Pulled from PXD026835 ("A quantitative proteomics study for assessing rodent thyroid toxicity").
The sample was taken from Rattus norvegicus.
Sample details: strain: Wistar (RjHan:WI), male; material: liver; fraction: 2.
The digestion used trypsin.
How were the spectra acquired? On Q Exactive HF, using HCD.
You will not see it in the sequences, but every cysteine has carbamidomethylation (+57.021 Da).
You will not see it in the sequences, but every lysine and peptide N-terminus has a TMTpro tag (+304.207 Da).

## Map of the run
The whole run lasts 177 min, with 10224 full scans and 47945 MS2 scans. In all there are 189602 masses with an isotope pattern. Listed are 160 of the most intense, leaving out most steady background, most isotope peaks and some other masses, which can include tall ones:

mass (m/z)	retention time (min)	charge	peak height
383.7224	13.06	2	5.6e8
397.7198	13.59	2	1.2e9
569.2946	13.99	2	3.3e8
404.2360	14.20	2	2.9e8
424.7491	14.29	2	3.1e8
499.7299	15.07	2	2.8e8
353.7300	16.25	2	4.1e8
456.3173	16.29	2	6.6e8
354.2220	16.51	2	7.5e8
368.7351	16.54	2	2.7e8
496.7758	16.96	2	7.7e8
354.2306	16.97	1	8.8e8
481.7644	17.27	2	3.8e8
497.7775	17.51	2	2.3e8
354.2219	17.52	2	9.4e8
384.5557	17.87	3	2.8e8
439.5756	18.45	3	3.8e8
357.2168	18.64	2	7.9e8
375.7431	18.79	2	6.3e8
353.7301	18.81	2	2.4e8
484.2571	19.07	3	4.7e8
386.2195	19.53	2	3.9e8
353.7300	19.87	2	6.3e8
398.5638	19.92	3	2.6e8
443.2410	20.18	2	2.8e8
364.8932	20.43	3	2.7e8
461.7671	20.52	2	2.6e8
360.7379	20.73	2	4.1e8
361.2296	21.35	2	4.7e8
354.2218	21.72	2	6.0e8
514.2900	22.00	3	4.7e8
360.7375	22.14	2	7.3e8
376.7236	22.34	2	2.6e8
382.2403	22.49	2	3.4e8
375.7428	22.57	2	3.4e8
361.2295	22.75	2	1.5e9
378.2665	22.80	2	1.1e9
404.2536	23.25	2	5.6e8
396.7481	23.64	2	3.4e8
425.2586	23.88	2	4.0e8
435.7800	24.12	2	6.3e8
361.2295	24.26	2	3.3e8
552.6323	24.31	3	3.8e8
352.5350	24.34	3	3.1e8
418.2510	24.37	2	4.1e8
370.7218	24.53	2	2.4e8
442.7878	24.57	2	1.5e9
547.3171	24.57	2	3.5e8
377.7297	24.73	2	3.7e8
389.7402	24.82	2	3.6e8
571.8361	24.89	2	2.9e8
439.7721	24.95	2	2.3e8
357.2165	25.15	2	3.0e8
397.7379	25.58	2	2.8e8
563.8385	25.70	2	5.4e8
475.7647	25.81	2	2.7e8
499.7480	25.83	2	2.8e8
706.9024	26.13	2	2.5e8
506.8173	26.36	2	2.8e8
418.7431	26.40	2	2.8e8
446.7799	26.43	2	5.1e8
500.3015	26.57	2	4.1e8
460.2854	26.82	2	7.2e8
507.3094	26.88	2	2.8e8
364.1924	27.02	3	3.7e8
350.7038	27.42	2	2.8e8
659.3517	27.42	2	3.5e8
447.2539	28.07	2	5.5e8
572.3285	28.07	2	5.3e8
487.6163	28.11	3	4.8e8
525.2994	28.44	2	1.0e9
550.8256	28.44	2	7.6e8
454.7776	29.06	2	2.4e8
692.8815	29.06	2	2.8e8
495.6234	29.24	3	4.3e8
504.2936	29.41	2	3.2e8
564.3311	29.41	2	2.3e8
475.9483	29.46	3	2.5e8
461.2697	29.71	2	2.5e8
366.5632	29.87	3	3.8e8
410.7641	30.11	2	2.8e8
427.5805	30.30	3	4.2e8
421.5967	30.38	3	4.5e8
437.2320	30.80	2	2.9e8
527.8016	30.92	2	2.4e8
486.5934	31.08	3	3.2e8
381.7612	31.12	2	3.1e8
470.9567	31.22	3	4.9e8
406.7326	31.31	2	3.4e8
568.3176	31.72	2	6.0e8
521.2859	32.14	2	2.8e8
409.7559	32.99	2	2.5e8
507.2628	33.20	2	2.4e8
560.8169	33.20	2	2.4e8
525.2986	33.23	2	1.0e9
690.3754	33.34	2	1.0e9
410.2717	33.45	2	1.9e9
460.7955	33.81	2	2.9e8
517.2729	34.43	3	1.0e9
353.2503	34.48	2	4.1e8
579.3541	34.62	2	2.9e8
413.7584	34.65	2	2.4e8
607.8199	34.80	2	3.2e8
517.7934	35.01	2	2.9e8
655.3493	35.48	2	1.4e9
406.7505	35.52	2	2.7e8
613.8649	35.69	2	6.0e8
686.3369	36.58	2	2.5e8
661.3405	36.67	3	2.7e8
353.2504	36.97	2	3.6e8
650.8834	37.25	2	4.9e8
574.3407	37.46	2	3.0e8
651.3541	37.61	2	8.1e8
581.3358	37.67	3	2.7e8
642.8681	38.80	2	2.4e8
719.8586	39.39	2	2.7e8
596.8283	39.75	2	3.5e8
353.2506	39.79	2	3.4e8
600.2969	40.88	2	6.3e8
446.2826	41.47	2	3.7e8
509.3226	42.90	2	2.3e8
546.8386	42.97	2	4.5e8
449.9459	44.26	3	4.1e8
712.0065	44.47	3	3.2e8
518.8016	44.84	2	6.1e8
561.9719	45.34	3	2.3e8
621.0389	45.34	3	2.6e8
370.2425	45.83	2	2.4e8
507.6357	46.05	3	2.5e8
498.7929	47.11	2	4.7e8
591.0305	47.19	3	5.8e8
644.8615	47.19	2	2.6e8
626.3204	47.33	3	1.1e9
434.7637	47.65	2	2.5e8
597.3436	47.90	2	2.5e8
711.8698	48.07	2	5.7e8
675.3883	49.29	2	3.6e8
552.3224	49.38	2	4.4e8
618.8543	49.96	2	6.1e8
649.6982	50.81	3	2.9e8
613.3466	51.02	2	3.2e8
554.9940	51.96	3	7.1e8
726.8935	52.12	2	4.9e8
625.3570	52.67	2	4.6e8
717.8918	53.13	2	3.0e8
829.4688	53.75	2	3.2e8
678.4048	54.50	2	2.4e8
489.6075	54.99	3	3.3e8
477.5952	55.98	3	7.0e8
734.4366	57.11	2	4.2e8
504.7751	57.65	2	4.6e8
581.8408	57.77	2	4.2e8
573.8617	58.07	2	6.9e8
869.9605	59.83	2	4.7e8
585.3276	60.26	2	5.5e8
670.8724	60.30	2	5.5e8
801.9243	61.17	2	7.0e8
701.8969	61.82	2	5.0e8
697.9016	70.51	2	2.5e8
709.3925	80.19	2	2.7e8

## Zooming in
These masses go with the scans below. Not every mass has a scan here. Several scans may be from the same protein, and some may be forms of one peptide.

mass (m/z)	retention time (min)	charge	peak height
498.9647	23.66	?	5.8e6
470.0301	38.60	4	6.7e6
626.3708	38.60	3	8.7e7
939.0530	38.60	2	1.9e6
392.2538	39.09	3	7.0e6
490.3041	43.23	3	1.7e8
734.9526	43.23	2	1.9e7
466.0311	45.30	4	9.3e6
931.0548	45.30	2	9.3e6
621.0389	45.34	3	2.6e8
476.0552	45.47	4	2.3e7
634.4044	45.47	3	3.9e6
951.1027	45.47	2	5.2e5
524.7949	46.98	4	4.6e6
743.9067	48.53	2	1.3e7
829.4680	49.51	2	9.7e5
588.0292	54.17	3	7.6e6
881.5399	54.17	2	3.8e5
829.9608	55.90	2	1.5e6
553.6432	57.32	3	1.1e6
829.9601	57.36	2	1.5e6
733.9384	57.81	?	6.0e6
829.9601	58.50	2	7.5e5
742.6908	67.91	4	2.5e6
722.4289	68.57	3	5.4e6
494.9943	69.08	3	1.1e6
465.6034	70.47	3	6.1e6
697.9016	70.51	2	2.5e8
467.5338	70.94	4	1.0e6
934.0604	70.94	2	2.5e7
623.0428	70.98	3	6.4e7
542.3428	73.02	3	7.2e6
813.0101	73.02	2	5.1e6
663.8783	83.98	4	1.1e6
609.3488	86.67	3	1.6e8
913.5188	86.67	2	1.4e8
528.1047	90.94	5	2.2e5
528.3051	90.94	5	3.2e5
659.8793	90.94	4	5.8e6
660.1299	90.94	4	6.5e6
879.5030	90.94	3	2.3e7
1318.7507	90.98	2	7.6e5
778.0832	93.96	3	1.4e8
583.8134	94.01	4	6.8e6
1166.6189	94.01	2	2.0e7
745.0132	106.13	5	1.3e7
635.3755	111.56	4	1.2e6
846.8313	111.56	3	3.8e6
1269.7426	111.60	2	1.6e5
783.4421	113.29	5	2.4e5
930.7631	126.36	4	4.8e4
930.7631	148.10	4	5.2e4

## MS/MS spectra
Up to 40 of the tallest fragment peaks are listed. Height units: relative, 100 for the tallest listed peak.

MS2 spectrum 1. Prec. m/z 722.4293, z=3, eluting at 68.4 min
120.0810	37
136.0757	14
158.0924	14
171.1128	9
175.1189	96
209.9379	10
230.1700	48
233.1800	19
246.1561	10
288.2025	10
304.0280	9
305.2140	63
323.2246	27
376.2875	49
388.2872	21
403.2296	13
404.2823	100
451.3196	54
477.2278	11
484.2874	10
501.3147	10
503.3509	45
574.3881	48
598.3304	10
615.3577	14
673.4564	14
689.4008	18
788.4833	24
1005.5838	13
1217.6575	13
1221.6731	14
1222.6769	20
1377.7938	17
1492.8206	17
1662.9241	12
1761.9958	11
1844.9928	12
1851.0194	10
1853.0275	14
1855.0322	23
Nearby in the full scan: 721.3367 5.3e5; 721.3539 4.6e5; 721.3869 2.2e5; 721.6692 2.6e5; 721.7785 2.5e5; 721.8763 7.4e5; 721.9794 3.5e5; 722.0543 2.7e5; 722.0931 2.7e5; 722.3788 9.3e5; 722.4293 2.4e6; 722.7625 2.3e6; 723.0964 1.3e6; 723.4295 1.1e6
Annotated peaks:
ion	m/z
y1	175.1189
y2	288.2025
y4	501.3147
y5	615.3577
y9	1377.7938
y9^2	689.4008
y10	1492.8206
y12	1662.9241
y13	1761.9958
b1	404.2823
b2	503.3509
b3	574.3881
b4	673.4564
b5	788.4833
y1-17	158.0924
y4-17	484.2874
y5-17	598.3304
a1	376.2875
int(VA)	171.1128
whole tag	305.2140
Matches:
1. VVAVDCGIKNNVIR (prob. 0.99)

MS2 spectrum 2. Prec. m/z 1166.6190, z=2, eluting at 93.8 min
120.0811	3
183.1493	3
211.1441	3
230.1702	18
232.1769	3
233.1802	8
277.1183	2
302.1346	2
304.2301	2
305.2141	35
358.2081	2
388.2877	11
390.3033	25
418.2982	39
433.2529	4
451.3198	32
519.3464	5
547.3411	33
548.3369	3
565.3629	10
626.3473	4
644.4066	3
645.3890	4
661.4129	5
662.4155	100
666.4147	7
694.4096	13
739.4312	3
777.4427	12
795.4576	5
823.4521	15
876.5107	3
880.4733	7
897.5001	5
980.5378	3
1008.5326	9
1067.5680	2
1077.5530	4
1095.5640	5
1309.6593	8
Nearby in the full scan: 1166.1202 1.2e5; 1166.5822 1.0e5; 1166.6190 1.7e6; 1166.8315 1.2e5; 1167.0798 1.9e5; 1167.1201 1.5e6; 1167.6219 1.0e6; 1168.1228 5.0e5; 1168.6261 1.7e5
Annotated peaks:
ion	m/z
y1	451.3198
y2	565.3629
y3	662.4155
y4	777.4427
y5	876.5107
b1	418.2982
b2	547.3411
b3	694.4096
b4	823.4521
b5	880.4733
b6	1008.5326
b7	1095.5640
b9	1309.6593
y2-17	548.3369
y3-18	644.4066
y3-17	645.3890
b7-18	1077.5530
a1	390.3033
a2	519.3464
a3	666.4147
a4	795.4576
a6	980.5378
a7	1067.5680
int(EF)	277.1183
int(SVD)	302.1346
immonium F	120.0811
whole tag	305.2141
Matches:
1. IEFEGQSVDFVDPNK (prob. 0.99)

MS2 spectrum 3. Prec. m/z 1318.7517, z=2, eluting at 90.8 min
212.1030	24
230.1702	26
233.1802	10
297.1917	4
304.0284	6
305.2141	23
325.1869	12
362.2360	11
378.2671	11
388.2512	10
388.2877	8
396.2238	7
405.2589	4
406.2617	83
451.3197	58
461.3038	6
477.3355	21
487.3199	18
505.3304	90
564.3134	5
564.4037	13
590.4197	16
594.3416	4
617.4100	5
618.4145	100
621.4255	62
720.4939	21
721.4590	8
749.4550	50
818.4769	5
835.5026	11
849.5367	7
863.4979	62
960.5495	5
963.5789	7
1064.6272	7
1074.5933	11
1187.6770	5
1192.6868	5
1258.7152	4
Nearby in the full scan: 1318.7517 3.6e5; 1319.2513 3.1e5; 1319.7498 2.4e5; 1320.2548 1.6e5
Annotated peaks:
ion	m/z
y1	451.3197
y2	564.4037
y3	621.4255
y4	720.4939
y5	849.5367
y6	963.5789
y7	1064.6272
y8	1192.6868
b1	406.2617
b2	505.3304
b3	618.4145
b4	749.4550
b5	863.4979
b6	960.5495
b7	1074.5933
b8	1187.6770
b9	1258.7152
b2-18	487.3199
a1	378.2671
a2	477.3355
a3	590.4197
a4	721.4590
a5	835.5026
int(NP)	212.1030
int(PNI)	325.1869
int(PNIA)	396.2238
whole tag	305.2141
Matches:
1. TVLMNPNIASVQTNEVGLK (prob. 0.99)

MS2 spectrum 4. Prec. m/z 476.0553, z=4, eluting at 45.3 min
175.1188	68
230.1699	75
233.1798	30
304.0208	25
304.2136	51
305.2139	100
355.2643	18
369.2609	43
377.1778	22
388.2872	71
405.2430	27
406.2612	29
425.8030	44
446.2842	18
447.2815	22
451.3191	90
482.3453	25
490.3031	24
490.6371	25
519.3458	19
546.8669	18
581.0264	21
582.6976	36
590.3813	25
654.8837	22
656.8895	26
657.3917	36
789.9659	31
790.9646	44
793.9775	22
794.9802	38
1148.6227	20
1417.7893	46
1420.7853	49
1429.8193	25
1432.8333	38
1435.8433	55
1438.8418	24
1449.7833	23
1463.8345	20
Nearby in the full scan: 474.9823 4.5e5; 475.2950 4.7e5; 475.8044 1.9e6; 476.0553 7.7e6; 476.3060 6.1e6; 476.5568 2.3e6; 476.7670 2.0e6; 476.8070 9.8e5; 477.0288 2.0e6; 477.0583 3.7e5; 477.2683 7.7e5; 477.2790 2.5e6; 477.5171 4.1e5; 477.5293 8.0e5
Annotated peaks:
ion	m/z
y1	451.3191
y2^2	304.2136
y4^2	405.2430
b1^2	369.2609
b2^2	425.8030
b3^2	482.3453
b4^2	546.8669
b5^2	590.3813
whole tag	305.2139
Matches:
1. KILESDRK (prob. 0.99)

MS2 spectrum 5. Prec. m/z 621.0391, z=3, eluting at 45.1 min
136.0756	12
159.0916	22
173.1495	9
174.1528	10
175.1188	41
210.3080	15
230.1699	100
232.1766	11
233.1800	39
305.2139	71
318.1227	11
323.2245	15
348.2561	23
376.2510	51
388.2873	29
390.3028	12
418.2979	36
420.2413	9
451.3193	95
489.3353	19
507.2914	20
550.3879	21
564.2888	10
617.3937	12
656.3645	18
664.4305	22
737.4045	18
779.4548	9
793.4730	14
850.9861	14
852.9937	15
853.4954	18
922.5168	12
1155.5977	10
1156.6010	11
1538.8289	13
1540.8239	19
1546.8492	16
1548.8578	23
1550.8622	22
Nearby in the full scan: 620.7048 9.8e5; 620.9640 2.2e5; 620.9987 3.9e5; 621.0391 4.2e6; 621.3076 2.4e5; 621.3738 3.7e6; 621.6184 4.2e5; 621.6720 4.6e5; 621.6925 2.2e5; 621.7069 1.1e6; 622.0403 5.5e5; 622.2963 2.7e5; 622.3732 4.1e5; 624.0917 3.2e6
Annotated peaks:
ion	m/z
y1	451.3193
y2	550.3879
y3	664.4305
y4	793.4730
y5	922.5168
b1	376.2510
b2	507.2914
b6^2	656.3645
a1	348.2561
whole tag	305.2139
Matches:
1. AMKEENVK (prob. 0.99)

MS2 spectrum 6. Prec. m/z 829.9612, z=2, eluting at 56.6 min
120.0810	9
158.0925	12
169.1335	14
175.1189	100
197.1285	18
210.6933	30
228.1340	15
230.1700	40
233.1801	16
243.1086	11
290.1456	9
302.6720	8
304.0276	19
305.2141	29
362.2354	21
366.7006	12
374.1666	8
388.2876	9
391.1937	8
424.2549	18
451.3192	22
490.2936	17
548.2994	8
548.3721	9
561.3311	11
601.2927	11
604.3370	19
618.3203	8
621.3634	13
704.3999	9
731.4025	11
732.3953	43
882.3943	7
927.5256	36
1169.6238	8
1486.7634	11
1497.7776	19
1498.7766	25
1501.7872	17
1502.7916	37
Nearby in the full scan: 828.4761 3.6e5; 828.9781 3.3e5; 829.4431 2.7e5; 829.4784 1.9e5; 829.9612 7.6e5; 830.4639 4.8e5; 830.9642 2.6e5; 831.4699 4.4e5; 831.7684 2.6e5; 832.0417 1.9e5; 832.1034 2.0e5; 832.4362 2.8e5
Annotated peaks:
ion	m/z
y1	175.1189
y2	290.1456
y3	391.1937
y5	618.3203
y6	731.4025
y8	927.5256
y10	1169.6238
b1	362.2354
b2	490.2936
b3	604.3370
b4	732.3953
y1-17	158.0925
y3-17	374.1666
y5-17	601.2927
a4	704.3999
int(PV-28)	169.1335
int(PV)	197.1285
int(LN)	228.1340
int(QN)	243.1086
int(PVLN)	424.2549
whole tag	305.2141
Matches:
1. GQNQPVLNITN[Deamidated]R (prob. 0.99)

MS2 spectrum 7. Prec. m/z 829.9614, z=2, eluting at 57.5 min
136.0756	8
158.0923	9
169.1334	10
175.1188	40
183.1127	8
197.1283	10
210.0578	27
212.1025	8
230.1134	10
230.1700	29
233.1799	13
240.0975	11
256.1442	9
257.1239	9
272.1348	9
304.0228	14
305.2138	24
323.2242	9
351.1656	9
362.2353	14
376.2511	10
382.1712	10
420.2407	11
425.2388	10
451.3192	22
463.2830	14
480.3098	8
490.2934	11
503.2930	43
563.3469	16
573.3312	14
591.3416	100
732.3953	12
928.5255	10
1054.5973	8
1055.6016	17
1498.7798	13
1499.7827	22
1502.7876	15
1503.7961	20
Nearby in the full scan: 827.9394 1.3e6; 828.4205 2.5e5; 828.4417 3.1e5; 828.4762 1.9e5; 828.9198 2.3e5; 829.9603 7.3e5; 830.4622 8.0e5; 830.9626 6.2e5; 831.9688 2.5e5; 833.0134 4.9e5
Same precursor as scan 6. A modification may sit on another residue here, which would move the fragments between the two sites. Shared peaks include that scan's b1, b2, b4 and y1.
Annotated peaks:
ion	m/z
y1	175.1188
y4	503.2930
b1	362.2353
b2	490.2934
b4	732.3953
y1-17	158.0923
y2-17	272.1348
int(PVLN[Deamidated])	425.2388
whole tag	305.2138
Matches:
1. GQNQPVLN[Deamidated]ITNR (prob. 0.95)

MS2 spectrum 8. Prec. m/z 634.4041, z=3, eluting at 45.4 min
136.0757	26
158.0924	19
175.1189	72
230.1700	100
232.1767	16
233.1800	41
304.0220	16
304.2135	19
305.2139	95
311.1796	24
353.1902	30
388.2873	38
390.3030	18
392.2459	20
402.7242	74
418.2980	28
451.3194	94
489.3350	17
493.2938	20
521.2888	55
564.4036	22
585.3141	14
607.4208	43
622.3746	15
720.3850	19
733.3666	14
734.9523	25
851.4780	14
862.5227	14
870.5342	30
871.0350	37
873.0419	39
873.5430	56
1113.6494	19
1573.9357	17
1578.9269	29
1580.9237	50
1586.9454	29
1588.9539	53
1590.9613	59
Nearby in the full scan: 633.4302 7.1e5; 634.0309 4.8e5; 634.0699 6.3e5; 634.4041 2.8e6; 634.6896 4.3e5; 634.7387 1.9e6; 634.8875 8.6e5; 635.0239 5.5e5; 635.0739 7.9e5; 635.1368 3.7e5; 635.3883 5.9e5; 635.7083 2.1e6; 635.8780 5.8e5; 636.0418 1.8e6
Annotated peaks:
ion	m/z
y1	451.3194
y2	607.4208
y2^2	304.2135
whole tag	305.2139
Matches:
1. KILESDRK (prob. 0.90)

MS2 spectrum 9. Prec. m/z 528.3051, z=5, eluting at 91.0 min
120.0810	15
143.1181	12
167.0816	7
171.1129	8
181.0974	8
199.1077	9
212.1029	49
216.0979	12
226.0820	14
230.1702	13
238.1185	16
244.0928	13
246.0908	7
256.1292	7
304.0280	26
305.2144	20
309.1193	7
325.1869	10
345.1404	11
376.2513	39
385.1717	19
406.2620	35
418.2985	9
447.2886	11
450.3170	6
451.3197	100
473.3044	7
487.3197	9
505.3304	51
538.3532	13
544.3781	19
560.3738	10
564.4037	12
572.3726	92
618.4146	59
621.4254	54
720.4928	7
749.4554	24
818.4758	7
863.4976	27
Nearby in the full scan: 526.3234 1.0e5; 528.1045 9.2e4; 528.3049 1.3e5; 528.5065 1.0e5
Annotated peaks:
ion	m/z
y1	451.3197
y2	564.4037
y3	621.4254
y4	720.4928
b1	406.2620
b2	505.3304
b3	618.4146
b4	749.4554
b5	863.4976
b2-18	487.3197
int(GL-28)	143.1181
int(GL)	171.1129
int(NP)	212.1029
int(TN)	216.0979
int(NE-18)	226.0820
int(NE)	244.0928
int(MN)	246.0908
int(PNI)	325.1869
int(TNE)	345.1404
whole tag	305.2144
Matches:
1. TVLMNPNIASVQTNEVGLK with an M+1 precursor (prob. 0.98)

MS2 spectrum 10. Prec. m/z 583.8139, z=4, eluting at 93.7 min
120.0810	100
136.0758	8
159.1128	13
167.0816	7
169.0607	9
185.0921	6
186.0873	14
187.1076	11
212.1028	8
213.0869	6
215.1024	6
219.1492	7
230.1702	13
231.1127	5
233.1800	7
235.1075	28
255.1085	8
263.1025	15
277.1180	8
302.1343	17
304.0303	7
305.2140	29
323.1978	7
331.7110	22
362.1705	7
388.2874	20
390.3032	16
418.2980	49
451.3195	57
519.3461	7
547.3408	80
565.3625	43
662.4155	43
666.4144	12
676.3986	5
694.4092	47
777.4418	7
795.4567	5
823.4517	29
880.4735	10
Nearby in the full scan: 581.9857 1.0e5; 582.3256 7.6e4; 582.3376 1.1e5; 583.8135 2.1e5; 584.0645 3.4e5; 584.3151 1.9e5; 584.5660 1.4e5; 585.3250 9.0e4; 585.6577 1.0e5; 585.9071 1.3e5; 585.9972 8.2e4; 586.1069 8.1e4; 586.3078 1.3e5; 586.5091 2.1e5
The same neutral mass as scan 2, at another charge and at about the same time. The peaks in common include that scan's b2, b3, b4, b5, y1, y2, y3 and y4.
Annotated peaks:
ion	m/z
y1	451.3195
y2	565.3625
y3	662.4155
y3^2	331.7110
y4	777.4418
b1	418.2980
b2	547.3408
b3	694.4092
b4	823.4517
b5	880.4735
y3-17^2	323.1978
b3-18	676.3986
a1	390.3032
a2	519.3461
a3	666.4144
a4	795.4567
int(SV-28)	159.1128
int(DP-28)	185.0921
int(GQ)	186.0873
int(SV)	187.1076
int(PN)	212.1028
int(DP)	213.0869
int(VD)	215.1024
int(DF-28)	235.1075
int(DF)	263.1025
int(EF)	277.1180
int(SVD)	302.1343
int(VDF)	362.1705
immonium F	120.0810
whole tag	305.2140
Matches:
1. IEFEGQSVDFVDPNK (prob. 0.99)

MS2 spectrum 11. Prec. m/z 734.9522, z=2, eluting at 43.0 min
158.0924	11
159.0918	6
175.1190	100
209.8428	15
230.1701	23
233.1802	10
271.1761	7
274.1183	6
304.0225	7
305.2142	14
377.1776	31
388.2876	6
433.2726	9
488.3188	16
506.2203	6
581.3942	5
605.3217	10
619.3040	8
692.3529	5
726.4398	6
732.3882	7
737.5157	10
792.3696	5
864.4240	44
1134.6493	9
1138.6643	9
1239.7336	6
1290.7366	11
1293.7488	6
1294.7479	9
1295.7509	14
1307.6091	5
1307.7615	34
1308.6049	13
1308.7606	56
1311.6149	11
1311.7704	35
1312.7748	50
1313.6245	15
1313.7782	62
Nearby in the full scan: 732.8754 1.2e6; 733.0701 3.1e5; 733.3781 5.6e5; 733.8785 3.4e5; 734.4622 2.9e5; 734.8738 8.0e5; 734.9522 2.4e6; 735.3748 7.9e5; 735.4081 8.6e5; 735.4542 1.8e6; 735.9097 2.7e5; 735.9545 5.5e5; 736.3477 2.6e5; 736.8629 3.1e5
Annotated peaks:
ion	m/z
y1	175.1190
y3	377.1776
y4	506.2203
y5	619.3040
y6	732.3882
b1	737.5157
y1-17	158.0924
p-17^2	726.4398
whole tag	305.2142
Matches:
1. KILESDR (prob. 0.99)
Probable second peptide in the scan: QGDSCESIIR, 2+, precursor 734.87. Ions: y4 488.3188, b3 605.3217, b4 692.3529, y7 864.4240

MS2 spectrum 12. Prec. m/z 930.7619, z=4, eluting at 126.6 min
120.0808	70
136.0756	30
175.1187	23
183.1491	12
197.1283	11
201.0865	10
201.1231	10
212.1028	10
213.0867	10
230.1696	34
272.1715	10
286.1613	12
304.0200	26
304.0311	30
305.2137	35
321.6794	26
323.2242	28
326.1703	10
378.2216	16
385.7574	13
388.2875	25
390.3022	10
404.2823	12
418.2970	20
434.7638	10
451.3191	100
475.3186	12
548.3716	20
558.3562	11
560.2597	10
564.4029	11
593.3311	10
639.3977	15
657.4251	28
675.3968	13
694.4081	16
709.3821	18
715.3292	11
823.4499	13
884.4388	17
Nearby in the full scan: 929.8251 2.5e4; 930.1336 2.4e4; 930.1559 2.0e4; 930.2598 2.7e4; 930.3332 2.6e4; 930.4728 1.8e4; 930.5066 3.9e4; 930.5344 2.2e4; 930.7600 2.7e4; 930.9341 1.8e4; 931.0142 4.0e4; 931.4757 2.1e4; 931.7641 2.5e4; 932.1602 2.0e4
Relative to scan 10, the neutral mass is about 1387.79 Da heavier. The peaks in common include that scan's b1, b3, b4 and y1.
Annotated peaks:
ion	m/z
y1	451.3191
y3	639.3977
b1	418.2970
b3	694.4081
b4	823.4499
a1	390.3022
immonium F	120.0808
whole tag	305.2137
Matches:
1. IEFEGQSVDFVDPNKQNLIAEVSTK (prob. 0.60)

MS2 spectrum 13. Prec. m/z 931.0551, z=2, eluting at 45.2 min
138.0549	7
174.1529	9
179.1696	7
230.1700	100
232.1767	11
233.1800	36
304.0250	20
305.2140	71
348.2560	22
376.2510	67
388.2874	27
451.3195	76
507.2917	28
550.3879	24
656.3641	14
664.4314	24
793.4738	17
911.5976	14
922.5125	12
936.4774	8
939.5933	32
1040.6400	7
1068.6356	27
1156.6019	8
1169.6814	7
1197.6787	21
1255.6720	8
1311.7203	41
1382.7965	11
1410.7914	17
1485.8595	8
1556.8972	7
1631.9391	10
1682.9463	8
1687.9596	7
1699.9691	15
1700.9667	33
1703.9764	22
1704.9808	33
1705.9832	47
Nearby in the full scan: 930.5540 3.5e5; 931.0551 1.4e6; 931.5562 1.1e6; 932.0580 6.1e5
The same neutral mass as scan 5, in a different charge state and at about the same time. Shared peaks include that scan's b1, b2, b6^2, y1, y2, y3, y4 and y5.
Annotated peaks:
ion	m/z
y1	451.3195
y2	550.3879
y3	664.4314
y4	793.4738
y5	922.5125
y7	1485.8595
b1	376.2510
b2	507.2917
b3	939.5933
b4	1068.6356
b5	1197.6787
b6	1311.7203
b6^2	656.3641
b7	1410.7914
a1	348.2560
a3	911.5976
a4	1040.6400
a5	1169.6814
a7	1382.7965
whole tag	305.2140
Matches:
1. AMKEENVK (prob. 0.99)

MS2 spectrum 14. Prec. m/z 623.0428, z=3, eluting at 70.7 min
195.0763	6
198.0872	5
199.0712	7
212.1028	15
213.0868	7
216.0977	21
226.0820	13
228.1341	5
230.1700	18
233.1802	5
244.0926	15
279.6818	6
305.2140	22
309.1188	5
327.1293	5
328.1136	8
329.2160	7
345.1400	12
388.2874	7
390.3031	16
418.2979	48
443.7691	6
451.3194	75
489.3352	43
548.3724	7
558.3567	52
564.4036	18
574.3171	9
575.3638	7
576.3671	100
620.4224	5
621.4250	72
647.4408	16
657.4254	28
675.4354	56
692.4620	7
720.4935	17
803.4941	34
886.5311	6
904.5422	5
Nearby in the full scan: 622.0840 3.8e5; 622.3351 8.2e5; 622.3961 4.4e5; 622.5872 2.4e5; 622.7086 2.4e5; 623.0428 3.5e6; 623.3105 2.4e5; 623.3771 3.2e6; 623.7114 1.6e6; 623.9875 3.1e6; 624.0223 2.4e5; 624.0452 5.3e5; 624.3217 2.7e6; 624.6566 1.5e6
Compared with scan 3, the neutral mass is about 769.38 Da lighter. Shared peaks include scan 3's y1, y2, y3 and y4. Moved by the same mass: scan 3's b8 to 418.2979 (b1 here), b9 to 489.3352 (b2 here).
Annotated peaks:
ion	m/z
y1	451.3194
y2	564.4036
y3	621.4250
y4	720.4935
b1	418.2979
b2	489.3352
b3	576.3671
b4	675.4354
b5	803.4941
b6	904.5422
b3-18	558.3567
b4-18	657.4254
b6-18	886.5311
a1	390.3031
a3	548.3724
a4	647.4408
int(TN-18)	198.0872
int(TN)	216.0977
int(NE-18)	226.0820
int(VQ)	228.1341
int(NE)	244.0926
int(TNE-18)	327.1293
int(TNE)	345.1400
whole tag	305.2140
Matches:
1. IASVQTNEVGLK (prob. 0.99)

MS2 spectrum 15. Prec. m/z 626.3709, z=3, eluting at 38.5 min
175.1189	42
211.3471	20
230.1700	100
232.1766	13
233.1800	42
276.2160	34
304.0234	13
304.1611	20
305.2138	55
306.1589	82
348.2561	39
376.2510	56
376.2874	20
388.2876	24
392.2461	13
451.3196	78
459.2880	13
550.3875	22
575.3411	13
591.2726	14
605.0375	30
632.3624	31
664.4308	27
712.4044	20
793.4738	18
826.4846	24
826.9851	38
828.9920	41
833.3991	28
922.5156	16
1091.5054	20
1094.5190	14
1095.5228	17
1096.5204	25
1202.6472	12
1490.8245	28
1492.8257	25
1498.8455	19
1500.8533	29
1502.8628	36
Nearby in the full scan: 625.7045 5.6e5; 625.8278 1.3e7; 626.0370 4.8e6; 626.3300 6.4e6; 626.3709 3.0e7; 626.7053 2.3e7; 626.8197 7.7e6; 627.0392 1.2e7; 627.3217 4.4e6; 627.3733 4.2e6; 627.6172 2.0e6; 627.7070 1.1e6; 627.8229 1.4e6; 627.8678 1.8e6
Relative to scan 13, this peptide measures about 16.00 Da heavier. Recurring here: scan 13's b1, y1, y2, y3, y4 and y5.
Annotated peaks:
ion	m/z
y1	451.3196
y2	550.3875
y3	664.4308
y4	793.4738
y5	922.5156
b1	376.2510
b2-64	459.2880
a1	348.2561
p-64^3	605.0375
whole tag	305.2138
Matches:
1. AM[Oxidation]KEENVK (prob. 0.99)

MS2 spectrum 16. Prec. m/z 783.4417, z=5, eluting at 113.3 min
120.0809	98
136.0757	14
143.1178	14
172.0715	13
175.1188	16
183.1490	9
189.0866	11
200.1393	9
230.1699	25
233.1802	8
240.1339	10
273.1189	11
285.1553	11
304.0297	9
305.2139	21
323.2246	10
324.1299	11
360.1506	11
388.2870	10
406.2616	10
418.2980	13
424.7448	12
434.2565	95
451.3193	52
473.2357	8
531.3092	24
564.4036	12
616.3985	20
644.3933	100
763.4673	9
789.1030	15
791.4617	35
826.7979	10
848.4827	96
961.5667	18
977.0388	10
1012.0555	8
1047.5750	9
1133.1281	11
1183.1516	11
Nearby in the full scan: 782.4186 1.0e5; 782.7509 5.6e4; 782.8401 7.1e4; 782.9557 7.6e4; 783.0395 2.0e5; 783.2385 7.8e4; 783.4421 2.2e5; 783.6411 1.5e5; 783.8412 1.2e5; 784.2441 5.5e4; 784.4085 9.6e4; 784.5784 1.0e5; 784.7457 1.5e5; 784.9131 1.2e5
Annotated peaks:
ion	m/z
y1	175.1188
y13^2	1012.0555
y14^2	1047.5750
y17^2	1183.1516
y17^3	789.1030
y18^3	826.7979
b1	434.2565
b2	531.3092
b3	644.3933
b4	791.4617
b5	848.4827
b6	961.5667
a1	406.2616
a3	616.3985
a4	763.4673
int(GN)	172.0715
int(ST)	189.0866
int(TGN)	273.1189
int(GNI)	285.1553
int(STGN)	360.1506
immonium F	120.0809
immonium Y	136.0757
whole tag	305.2139
Matches:
1. EPLFGISTGNIITGLAAGAKSYKMSMANR with an M+2 precursor (prob. 0.90)

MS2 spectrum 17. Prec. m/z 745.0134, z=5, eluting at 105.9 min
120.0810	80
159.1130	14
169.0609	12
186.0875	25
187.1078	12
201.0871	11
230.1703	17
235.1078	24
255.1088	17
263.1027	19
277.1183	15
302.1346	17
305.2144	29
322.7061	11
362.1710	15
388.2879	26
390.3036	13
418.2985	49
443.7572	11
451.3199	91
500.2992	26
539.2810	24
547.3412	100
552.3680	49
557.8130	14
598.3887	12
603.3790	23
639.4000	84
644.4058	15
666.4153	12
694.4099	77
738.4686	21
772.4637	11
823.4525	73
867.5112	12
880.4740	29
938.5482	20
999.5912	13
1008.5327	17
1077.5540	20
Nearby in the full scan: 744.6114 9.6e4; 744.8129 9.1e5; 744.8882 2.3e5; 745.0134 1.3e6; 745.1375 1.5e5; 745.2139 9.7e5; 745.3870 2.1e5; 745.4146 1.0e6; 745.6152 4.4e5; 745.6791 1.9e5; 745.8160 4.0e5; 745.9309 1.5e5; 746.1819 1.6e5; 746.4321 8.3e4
Annotated peaks:
ion	m/z
y1	451.3199
y2	552.3680
y3	639.4000
y4	738.4686
y5	867.5112
y6	938.5482
b1	418.2985
b2	547.3412
b3	694.4099
b4	823.4525
b5	880.4740
b6	1008.5327
b7-18	1077.5540
a1	390.3036
a3	666.4153
int(SV-28)	159.1130
int(GQ)	186.0875
int(SV)	187.1078
int(AE)	201.0871
int(DF-28)	235.1078
int(DF)	263.1027
int(EF)	277.1183
int(SVD)	302.1346
int(VDF)	362.1710
int(PNK)	644.4058
int(PNKQ)	772.4637
int(PNKQNL)	999.5912
immonium F	120.0810
whole tag	305.2144
Matches:
1. IEFEGQSVDFVDPNKQNLIAEVSTK with an M+1 precursor (prob. 0.98)

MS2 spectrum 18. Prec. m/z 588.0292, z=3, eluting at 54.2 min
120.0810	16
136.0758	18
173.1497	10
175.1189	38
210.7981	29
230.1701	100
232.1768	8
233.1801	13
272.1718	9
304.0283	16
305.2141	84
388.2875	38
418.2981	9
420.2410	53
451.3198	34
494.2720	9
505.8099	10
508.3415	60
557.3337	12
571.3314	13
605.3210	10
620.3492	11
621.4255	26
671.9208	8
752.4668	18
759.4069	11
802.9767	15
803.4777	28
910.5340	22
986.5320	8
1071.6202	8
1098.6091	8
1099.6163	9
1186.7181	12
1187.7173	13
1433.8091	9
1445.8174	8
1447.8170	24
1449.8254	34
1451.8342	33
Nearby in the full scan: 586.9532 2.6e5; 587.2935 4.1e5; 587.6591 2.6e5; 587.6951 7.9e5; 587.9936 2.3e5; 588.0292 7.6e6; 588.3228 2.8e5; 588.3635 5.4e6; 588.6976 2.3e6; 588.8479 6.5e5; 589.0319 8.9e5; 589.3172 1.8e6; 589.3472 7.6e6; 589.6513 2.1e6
Annotated peaks:
ion	m/z
y1	451.3198
y2	508.3415
y3	621.4255
y4	752.4668
y6	910.5340
y7^2	671.9208
b1	420.2410
b4^2	505.8099
b5^2	571.3314
whole tag	305.2141
Matches:
1. DKGTMLGK (prob. 0.99)

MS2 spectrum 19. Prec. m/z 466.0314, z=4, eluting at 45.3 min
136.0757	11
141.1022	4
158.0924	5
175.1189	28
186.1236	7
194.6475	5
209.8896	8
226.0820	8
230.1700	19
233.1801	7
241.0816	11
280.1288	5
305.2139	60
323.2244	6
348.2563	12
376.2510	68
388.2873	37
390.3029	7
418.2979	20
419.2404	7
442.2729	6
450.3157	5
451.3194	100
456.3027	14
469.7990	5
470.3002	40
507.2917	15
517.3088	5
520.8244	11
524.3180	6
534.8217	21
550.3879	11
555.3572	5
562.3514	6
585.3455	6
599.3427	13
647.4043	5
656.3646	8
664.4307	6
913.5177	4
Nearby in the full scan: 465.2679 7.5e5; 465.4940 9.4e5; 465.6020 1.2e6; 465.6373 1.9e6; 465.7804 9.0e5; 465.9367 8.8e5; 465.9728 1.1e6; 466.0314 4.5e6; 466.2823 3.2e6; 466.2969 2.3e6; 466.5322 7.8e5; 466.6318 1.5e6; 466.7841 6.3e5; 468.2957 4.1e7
Same neutral mass as scan 13, at another charge and at about the same time. Recurring here: that scan's b1, b2, b6^2, y1, y2 and y3.
Annotated peaks:
ion	m/z
y1	451.3194
y2	550.3879
y3	664.4307
b1	376.2510
b2	507.2917
b3^2	470.3002
b4^2	534.8217
b5^2	599.3427
b6^2	656.3646
y3-17	647.4043
a1	348.2563
int(KE)	562.3514
whole tag	305.2139
Matches:
1. AMKEENVK (prob. 0.99)

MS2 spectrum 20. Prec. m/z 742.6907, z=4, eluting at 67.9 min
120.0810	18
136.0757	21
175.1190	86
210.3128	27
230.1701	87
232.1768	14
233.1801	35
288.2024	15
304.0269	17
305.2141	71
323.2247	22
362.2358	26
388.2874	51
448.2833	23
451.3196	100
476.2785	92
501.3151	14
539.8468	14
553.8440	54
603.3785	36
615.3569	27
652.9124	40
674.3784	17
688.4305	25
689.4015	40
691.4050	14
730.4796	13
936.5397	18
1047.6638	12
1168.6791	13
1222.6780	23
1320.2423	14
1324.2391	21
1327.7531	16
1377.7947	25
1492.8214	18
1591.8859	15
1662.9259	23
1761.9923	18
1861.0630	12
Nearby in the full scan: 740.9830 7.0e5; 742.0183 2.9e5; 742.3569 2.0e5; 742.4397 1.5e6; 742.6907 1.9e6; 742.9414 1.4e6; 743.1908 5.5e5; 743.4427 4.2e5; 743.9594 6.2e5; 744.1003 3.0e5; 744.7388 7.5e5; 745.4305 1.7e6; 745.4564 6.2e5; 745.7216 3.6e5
Annotated peaks:
ion	m/z
y1	175.1190
y2	288.2024
y4	501.3151
y5	615.3569
y6	1047.6638
y9	1377.7947
y9^2	689.4015
y10	1492.8214
y11	1591.8859
y12	1662.9259
y13	1761.9923
y14	1861.0630
b1	362.2358
b2	476.2785
b4	674.3784
b5^2	553.8440
b6^2	603.3785
b7^2	652.9124
b8^2	688.4305
a2	448.2833
int(PTKV)	730.4796
whole tag	305.2141
Matches:
1. GNPTKVVAVDCGIKNNVIR with an M+1 precursor (prob. 0.99)

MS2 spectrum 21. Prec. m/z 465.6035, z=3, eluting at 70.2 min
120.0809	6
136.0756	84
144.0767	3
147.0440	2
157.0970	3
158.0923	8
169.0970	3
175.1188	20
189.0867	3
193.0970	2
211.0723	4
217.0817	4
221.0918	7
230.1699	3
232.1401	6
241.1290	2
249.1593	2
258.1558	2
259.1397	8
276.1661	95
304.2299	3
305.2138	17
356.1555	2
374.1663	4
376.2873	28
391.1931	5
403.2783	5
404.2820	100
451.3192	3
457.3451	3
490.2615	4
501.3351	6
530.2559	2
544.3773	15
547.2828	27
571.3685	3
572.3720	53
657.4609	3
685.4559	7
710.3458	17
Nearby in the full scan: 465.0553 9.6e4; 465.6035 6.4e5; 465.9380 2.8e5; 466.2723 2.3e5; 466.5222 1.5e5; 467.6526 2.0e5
Annotated peaks:
ion	m/z
y1	175.1188
y2	276.1661
y3	391.1931
y4	490.2615
y5	547.2828
y6	710.3458
b1	404.2820
b2	501.3351
b3	572.3720
b4	685.4559
y1-17	158.0923
y2-18	258.1558
y2-17	259.1397
y3-17	374.1663
y5-17	530.2559
a1	376.2873
a3	544.3773
a4	657.4609
int(GV)	157.0970
int(PA)	169.0970
int(DT-28)	189.0867
int(YG-28)	193.0970
int(DT)	217.0817
int(YG)	221.0918
immonium Y	136.0756
whole tag	305.2138
Matches:
1. VPAIYGVDTR (prob. 0.99)

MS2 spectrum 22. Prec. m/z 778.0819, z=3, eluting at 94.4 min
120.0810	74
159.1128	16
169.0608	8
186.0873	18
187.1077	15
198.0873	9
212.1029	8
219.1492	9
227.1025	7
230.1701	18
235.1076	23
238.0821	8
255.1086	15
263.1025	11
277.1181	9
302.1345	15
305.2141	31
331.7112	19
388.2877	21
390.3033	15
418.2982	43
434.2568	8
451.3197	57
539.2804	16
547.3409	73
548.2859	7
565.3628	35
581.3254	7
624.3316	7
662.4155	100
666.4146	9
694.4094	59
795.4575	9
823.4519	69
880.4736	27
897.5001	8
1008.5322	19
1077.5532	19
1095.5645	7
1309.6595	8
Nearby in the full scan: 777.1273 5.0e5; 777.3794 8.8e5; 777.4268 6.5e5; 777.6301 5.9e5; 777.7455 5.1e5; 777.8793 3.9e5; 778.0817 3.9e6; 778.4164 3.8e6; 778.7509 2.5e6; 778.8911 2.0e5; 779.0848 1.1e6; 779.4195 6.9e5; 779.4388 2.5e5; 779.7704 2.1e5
Same neutral mass as scan 2, at another charge. Shared peaks include scan 2's b4, b5, b6, b7, b9, y1, y2 and y3.
Annotated peaks:
ion	m/z
y1	451.3197
y2	565.3628
y3	662.4155
y3^2	331.7112
b1	418.2982
b2	547.3409
b3	694.4094
b4	823.4519
b5	880.4736
b6	1008.5322
b7	1095.5645
b9	1309.6595
b7-18	1077.5532
a1	390.3033
a3	666.4146
a4	795.4575
int(SV-28)	159.1128
int(GQ)	186.0873
int(SV)	187.1077
int(PN)	212.1029
int(DF-28)	235.1076
int(DF)	263.1025
int(EF)	277.1181
int(SVD)	302.1345
immonium F	120.0810
whole tag	305.2141
Matches:
1. IEFEGQSVDFVDPNK (prob. 0.99)

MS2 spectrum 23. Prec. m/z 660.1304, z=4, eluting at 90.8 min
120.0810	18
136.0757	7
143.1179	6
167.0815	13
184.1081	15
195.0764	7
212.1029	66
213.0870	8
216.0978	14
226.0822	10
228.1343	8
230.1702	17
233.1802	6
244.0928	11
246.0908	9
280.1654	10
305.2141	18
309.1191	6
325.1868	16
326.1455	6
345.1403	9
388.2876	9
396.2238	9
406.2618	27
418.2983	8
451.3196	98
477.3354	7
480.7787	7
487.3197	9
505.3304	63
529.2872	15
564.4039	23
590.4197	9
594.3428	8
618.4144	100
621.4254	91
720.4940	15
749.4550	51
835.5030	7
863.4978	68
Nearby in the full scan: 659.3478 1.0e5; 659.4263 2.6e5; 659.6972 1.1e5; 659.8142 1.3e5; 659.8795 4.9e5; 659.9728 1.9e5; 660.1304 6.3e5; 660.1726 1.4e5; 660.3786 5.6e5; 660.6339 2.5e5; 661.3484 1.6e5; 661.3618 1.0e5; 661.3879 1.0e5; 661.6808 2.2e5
Annotated peaks:
ion	m/z
y1	451.3196
y2	564.4039
y3	621.4254
y4	720.4940
b1	406.2618
b2	505.3304
b3	618.4144
b4	749.4550
b5	863.4978
b2-18	487.3197
a2	477.3354
a3	590.4197
a5	835.5030
int(NP-28)	184.1081
int(NP)	212.1029
int(TN)	216.0978
int(NE-18)	226.0822
int(NI)	228.1343
int(NE)	244.0928
int(MN)	246.0908
int(PNI)	325.1868
int(NPN)	326.1455
int(TNE)	345.1403
int(PNIA)	396.2238
whole tag	305.2141
Matches:
1. TVLMNPNIASVQTNEVGLK with an M+1 precursor (prob. 0.99)

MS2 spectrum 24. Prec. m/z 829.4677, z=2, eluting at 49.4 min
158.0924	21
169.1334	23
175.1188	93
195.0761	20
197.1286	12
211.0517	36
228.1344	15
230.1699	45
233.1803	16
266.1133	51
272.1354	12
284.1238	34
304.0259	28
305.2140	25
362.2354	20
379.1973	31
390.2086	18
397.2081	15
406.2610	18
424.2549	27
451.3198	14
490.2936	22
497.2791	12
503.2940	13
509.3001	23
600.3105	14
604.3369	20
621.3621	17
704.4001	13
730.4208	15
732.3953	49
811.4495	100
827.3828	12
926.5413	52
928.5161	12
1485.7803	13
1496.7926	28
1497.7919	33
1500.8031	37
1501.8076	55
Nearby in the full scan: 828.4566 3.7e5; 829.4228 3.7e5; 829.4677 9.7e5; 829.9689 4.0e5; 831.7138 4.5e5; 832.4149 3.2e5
Compared with scan 6, this peptide measures about 0.99 Da lighter. The peaks in common include that scan's b1, b2, b3, b4 and y1. Moved by the same mass: scan 6's y3 to 390.2086, y6 to 730.4208, y8 to 926.5413.
Annotated peaks:
ion	m/z
y1	175.1188
y3	390.2086
y4	503.2940
y6	730.4208
y8	926.5413
b1	362.2354
b2	490.2936
b3	604.3369
b4	732.3953
b6	928.5161
y1-17	158.0924
y2-17	272.1354
y5-17	600.3105
a4	704.4001
int(PV-28)	169.1334
int(PV)	197.1286
int(LN)	228.1344
int(PVLN)	424.2549
whole tag	305.2140
Matches:
1. GQNQPVLNITNR (prob. 0.99)

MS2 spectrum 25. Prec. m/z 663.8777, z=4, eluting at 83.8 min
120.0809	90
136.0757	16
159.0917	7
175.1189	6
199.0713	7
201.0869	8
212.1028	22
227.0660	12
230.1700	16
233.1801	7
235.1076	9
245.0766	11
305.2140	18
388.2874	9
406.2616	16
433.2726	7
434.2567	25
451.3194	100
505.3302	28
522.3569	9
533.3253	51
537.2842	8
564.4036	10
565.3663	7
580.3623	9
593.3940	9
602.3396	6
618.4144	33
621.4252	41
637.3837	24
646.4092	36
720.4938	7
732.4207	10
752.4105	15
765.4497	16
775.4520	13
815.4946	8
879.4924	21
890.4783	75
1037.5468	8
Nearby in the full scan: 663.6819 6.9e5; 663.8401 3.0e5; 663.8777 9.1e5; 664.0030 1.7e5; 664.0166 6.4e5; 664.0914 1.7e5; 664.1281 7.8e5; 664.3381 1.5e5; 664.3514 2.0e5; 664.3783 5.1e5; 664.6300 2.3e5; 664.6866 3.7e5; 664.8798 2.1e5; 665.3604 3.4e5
Compared with scan 3, the neutral mass is about 15.99 Da heavier. Recurring here: scan 3's b1, b2, b3, y1, y2, y3 and y4. Moved by the same mass: scan 3's b4 to 765.4497, b5 to 879.4924.
Annotated peaks:
ion	m/z
y1	451.3194
y2	564.4036
y3	621.4252
y4	720.4938
b1	406.2616
b2	505.3302
b3	618.4144
b4	765.4497
b5	879.4924
b5-64	815.4946
whole tag	305.2140
Matches:
1. TVLM[Oxidation]NPNIASVQTNEVGLK (prob. 0.99)
Probable second peptide in the scan: EVLEDFAEDGEK, 3+, precursor 663.68. Ions: b2 533.3253, y2 580.3623, y3 637.3837, b3 646.4092, y4 752.4105, b4 775.4520, b5 890.4783, b6 1037.5468

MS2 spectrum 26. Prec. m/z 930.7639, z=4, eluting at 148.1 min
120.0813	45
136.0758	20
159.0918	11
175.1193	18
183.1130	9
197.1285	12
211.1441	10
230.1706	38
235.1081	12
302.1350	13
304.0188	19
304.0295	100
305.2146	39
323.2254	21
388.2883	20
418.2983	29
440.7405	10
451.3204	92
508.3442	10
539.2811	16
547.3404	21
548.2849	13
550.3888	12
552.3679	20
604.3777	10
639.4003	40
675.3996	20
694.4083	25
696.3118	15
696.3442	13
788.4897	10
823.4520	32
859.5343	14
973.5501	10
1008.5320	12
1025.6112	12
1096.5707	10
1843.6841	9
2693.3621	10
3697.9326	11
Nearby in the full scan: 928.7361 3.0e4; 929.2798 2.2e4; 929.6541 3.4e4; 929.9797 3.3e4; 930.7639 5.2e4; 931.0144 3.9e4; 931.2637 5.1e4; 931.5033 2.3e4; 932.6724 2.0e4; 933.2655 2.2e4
Compared with scan 10, this peptide measures about 1387.80 Da heavier. Shared peaks include scan 10's b1, b2, b3, b4 and y1. Shifted by that mass, divided by the ion's charge: scan 10's y3^2 to 1025.6112 (y13^2 here).
Annotated peaks:
ion	m/z
y1	451.3204
y2	552.3679
y3	639.4003
y13^2	1025.6112
b1	418.2983
b2	547.3404
b3	694.4083
b4	823.4520
b6	1008.5320
int(SVD)	302.1350
int(KQNL)	788.4897
immonium F	120.0813
whole tag	305.2146
Matches:
1. IEFEGQSVDFVDPNKQNLIAEVSTK (prob. 0.90)

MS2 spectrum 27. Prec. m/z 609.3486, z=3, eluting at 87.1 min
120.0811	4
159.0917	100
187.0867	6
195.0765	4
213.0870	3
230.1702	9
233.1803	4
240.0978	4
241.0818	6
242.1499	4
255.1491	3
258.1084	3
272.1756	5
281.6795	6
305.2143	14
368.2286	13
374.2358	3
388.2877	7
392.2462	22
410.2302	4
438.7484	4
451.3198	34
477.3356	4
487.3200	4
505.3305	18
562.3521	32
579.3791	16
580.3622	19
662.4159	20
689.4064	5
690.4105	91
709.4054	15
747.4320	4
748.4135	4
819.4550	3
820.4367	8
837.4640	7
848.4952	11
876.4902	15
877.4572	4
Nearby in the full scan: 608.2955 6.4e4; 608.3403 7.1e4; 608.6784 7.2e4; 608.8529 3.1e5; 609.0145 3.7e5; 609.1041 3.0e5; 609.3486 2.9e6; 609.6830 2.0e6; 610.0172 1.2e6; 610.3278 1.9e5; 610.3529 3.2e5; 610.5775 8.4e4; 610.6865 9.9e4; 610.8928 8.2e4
Annotated peaks:
ion	m/z
y1	451.3198
y2	580.3622
y3	709.4054
y4	837.4640
b1	392.2462
b2	505.3305
b3	562.3521
b4	690.4105
b5	876.4902
y2-18^2	281.6795
y4-18	819.4550
y4-17	820.4367
y4-18^2	410.2302
b2-18	487.3200
a2	477.3356
a4	662.4159
a5	848.4952
int(QE-18)	240.0978
int(LQ)	242.1499
int(QE)	258.1084
immonium W	159.0917
whole tag	305.2143
Matches:
1. SLGQWLQEEK (prob. 0.99)

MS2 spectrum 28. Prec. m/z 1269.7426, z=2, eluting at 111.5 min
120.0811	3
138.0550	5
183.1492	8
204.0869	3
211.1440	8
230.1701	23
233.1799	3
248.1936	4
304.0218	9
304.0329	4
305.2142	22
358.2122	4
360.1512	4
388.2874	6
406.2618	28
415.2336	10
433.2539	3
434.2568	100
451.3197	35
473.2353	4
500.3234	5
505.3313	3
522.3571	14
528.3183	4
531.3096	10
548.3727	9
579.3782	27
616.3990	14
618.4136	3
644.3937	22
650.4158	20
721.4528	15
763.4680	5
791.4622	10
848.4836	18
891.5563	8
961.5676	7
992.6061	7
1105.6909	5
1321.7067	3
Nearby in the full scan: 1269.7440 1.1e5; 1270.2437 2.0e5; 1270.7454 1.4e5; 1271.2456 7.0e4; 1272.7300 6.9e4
Annotated peaks:
ion	m/z
y1	451.3197
y2	522.3571
y3	579.3782
y4	650.4158
y5	721.4528
y7	891.5563
y8	992.6061
y9	1105.6909
b1	434.2568
b2	531.3096
b3	644.3937
b4	791.4622
b5	848.4836
b6	961.5676
y2-17	505.3313
a1	406.2618
a3	616.3990
a4	763.4680
int(PL-28)	183.1492
int(PL)	211.1440
int(PLF)	358.2122
int(STGN)	360.1512
int(PLFG)	415.2336
int(PLFGI)	528.3183
immonium F	120.0811
whole tag	305.2142
Matches:
1. EPLFGISTGNIITGLAAGAK (prob. 0.99)

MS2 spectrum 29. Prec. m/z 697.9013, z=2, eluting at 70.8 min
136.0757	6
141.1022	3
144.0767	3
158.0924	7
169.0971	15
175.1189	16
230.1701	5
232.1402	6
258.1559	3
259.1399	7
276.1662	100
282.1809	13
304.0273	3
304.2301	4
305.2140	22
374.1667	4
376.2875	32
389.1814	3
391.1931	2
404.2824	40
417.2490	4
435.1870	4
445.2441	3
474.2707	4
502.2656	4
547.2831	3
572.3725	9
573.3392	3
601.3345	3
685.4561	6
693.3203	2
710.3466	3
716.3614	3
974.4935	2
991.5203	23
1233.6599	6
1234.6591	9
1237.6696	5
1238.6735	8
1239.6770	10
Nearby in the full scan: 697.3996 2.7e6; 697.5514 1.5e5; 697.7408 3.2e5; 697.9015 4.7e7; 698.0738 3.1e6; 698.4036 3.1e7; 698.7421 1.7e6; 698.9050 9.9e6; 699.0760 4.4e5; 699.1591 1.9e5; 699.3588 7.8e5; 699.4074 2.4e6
The same neutral mass as scan 21, at another charge. Shared peaks include scan 21's b1, b3, b4, y1, y2, y3, y5 and y6.
Annotated peaks:
ion	m/z
y1	175.1189
y2	276.1662
y3	391.1931
y5	547.2831
y6	710.3466
y9	991.5203
b1	404.2824
b3	572.3725
b4	685.4561
y1-17	158.0924
y2-18	258.1559
y2-17	259.1399
y3-17	374.1667
y6-17	693.3203
y9-17	974.4935
a1	376.2875
int(PA-28)	141.1022
int(PA)	169.0971
int(PAI)	282.1809
int(YGVD)	435.1870
int(PAIY)	445.2441
int(PAIYG)	502.2656
int(PAIYGV)	601.3345
immonium Y	136.0757
whole tag	305.2140
Matches:
1. VPAIYGVDTR (prob. 0.99)

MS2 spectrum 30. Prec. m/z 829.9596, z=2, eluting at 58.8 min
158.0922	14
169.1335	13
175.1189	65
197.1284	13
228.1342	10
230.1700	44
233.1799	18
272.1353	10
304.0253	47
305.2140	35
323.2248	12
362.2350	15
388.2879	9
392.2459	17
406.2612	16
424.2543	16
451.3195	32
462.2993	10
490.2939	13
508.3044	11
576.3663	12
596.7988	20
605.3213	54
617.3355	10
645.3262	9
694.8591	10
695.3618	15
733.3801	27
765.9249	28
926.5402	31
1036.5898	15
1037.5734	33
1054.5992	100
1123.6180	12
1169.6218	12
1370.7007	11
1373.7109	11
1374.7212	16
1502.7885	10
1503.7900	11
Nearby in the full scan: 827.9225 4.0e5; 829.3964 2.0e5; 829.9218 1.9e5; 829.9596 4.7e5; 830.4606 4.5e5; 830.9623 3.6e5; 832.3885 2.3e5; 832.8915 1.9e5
The same precursor as scan 6, but 2 min later. A modification may sit on another residue here, which would move the fragments between the two sites. Shared peaks include scan 6's b1, b2, y1 and y10.
Annotated peaks:
ion	m/z
y1	175.1189
y5	617.3355
y8	926.5402
y9	1054.5992
y10	1169.6218
b1	362.2350
b2	490.2939
b3	605.3213
b4	733.3801
y1-17	158.0922
y2-17	272.1353
y9-18	1036.5898
y9-17	1037.5734
a2	462.2993
int(PV-28)	169.1335
int(PV)	197.1284
int(LN)	228.1342
int(PVLN)	424.2543
whole tag	305.2140
Matches:
1. GQN[Deamidated]QPVLNITNR (prob. 0.99)

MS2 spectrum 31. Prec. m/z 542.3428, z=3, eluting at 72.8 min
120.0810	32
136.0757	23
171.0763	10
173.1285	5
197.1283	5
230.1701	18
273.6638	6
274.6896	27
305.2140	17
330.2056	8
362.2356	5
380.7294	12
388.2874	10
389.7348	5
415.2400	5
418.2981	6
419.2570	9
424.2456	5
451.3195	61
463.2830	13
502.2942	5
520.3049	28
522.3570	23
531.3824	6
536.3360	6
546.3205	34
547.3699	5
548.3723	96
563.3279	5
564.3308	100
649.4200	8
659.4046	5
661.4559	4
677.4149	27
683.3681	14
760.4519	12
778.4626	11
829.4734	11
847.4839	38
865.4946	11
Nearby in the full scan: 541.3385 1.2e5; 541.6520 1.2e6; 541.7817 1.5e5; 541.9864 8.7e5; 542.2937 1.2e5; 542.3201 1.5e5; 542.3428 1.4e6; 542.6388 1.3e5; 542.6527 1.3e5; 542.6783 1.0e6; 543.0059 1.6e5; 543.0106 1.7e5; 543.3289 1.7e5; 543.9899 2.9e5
Annotated peaks:
ion	m/z
y1	451.3195
y2	548.3723
y2^2	274.6896
y3	661.4559
b1	362.2356
b2	463.2830
b3	564.3308
b4	677.4149
b5	778.4626
b6	865.4946
b3-18	546.3205
b4-18	659.4046
b5-18	760.4519
b6-18	847.4839
a4	649.4200
p-18^3	536.3360
whole tag	305.2140
Matches:
1. GTTITSVLPK (prob. 0.99)

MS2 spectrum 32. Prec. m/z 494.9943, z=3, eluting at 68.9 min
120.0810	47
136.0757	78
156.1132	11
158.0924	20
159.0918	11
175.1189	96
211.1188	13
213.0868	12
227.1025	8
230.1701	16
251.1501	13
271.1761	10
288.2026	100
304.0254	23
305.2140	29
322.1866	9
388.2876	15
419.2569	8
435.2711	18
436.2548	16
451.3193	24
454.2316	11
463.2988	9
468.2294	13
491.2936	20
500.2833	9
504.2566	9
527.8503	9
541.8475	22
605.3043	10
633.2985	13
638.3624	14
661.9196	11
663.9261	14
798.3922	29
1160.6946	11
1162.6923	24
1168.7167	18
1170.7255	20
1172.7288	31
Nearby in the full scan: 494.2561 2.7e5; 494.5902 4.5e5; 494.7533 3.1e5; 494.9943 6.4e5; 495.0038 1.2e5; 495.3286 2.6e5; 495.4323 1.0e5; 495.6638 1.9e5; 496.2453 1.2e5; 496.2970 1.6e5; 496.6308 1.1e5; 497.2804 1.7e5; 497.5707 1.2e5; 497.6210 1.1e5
Annotated peaks:
ion	m/z
y1	175.1189
y2	288.2026
b1	436.2548
b4^2	541.8475
y1-17	158.0924
y2-17	271.1761
whole tag	305.2140
Matches:
1. MLTKIIR (prob. 0.98)

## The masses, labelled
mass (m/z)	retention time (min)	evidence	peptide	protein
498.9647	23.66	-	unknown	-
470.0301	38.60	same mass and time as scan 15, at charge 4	AM[Oxidation]KEENVK	Cps1
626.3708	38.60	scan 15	AM[Oxidation]KEENVK	Cps1
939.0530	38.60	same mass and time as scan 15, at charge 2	AM[Oxidation]KEENVK	Cps1
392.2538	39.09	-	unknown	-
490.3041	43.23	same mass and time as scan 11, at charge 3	KILESDR	Cps1
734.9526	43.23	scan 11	KILESDR	Cps1
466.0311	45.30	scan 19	AMKEENVK	Cps1
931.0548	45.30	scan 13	AMKEENVK	Cps1
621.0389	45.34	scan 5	AMKEENVK	Cps1
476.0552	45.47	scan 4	KILESDRK	Cps1
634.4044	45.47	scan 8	KILESDRK	Cps1
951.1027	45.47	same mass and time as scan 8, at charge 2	KILESDRK	Cps1
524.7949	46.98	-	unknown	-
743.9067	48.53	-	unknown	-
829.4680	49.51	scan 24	GQNQPVLNITNR	Cps1
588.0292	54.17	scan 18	DKGTMLGK	Cps1
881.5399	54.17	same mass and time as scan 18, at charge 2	DKGTMLGK	Cps1
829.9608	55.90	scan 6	GQNQPVLNITN[Deamidated]R	Cps1
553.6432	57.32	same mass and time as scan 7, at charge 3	GQNQPVLN[Deamidated]ITNR	Cps1
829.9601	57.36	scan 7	GQNQPVLN[Deamidated]ITNR	Cps1
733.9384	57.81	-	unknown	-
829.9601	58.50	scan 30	GQN[Deamidated]QPVLNITNR	Cps1
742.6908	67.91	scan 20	GNPTKVVAVDCGIKNNVIR with an M+1 precursor	Cps1
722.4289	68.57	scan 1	VVAVDCGIKNNVIR	Cps1
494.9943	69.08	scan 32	MLTKIIR	Cps1
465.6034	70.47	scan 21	VPAIYGVDTR	Cps1
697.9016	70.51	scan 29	VPAIYGVDTR	Cps1
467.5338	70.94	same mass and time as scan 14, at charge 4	IASVQTNEVGLK	Cps1
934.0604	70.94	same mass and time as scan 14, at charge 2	IASVQTNEVGLK	Cps1
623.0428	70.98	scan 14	IASVQTNEVGLK	Cps1
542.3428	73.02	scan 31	GTTITSVLPK	Cps1
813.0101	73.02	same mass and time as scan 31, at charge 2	GTTITSVLPK	Cps1
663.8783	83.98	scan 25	TVLM[Oxidation]NPNIASVQTNEVGLK	Cps1
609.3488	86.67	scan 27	SLGQWLQEEK	Cps1
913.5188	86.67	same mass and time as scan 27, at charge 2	SLGQWLQEEK	Cps1
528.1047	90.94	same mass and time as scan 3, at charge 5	TVLMNPNIASVQTNEVGLK	Cps1
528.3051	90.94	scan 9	TVLMNPNIASVQTNEVGLK with an M+1 precursor	Cps1
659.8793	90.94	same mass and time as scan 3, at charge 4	TVLMNPNIASVQTNEVGLK	Cps1
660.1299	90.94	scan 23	TVLMNPNIASVQTNEVGLK with an M+1 precursor	Cps1
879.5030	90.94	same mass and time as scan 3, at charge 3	TVLMNPNIASVQTNEVGLK	Cps1
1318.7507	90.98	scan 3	TVLMNPNIASVQTNEVGLK	Cps1
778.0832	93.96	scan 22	IEFEGQSVDFVDPNK	Cps1
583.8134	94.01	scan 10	IEFEGQSVDFVDPNK	Cps1
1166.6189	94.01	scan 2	IEFEGQSVDFVDPNK	Cps1
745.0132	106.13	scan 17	IEFEGQSVDFVDPNKQNLIAEVSTK with an M+1 precursor	Cps1
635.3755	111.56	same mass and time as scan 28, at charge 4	EPLFGISTGNIITGLAAGAK	Cps1
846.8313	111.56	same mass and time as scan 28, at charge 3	EPLFGISTGNIITGLAAGAK	Cps1
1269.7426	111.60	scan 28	EPLFGISTGNIITGLAAGAK	Cps1
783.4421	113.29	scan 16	EPLFGISTGNIITGLAAGAKSYKMSMANR with an M+2 precursor	Cps1
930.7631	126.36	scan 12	IEFEGQSVDFVDPNKQNLIAEVSTK (uncertain)	Cps1, if the peptide is right
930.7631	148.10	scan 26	IEFEGQSVDFVDPNKQNLIAEVSTK	Cps1

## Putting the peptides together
- Scans 1, 2, 3, 4, 5, 6, 7, 8, 9, 10, 11, 13, 14, 15, 16, 17, 18, 19, 20, 21, 22, 23, 24, 25, 26, 27, 28, 29, 30, 31 and 32: 17 peptides of Carbamoyl-phosphate synthase [ammonia], mitochondrial (Cps1, P07756). These scans cover residues 148-207, 215-233, 280-328, 403-412 and 451-477 of its 1500 residues. Scan 12 may belong here too.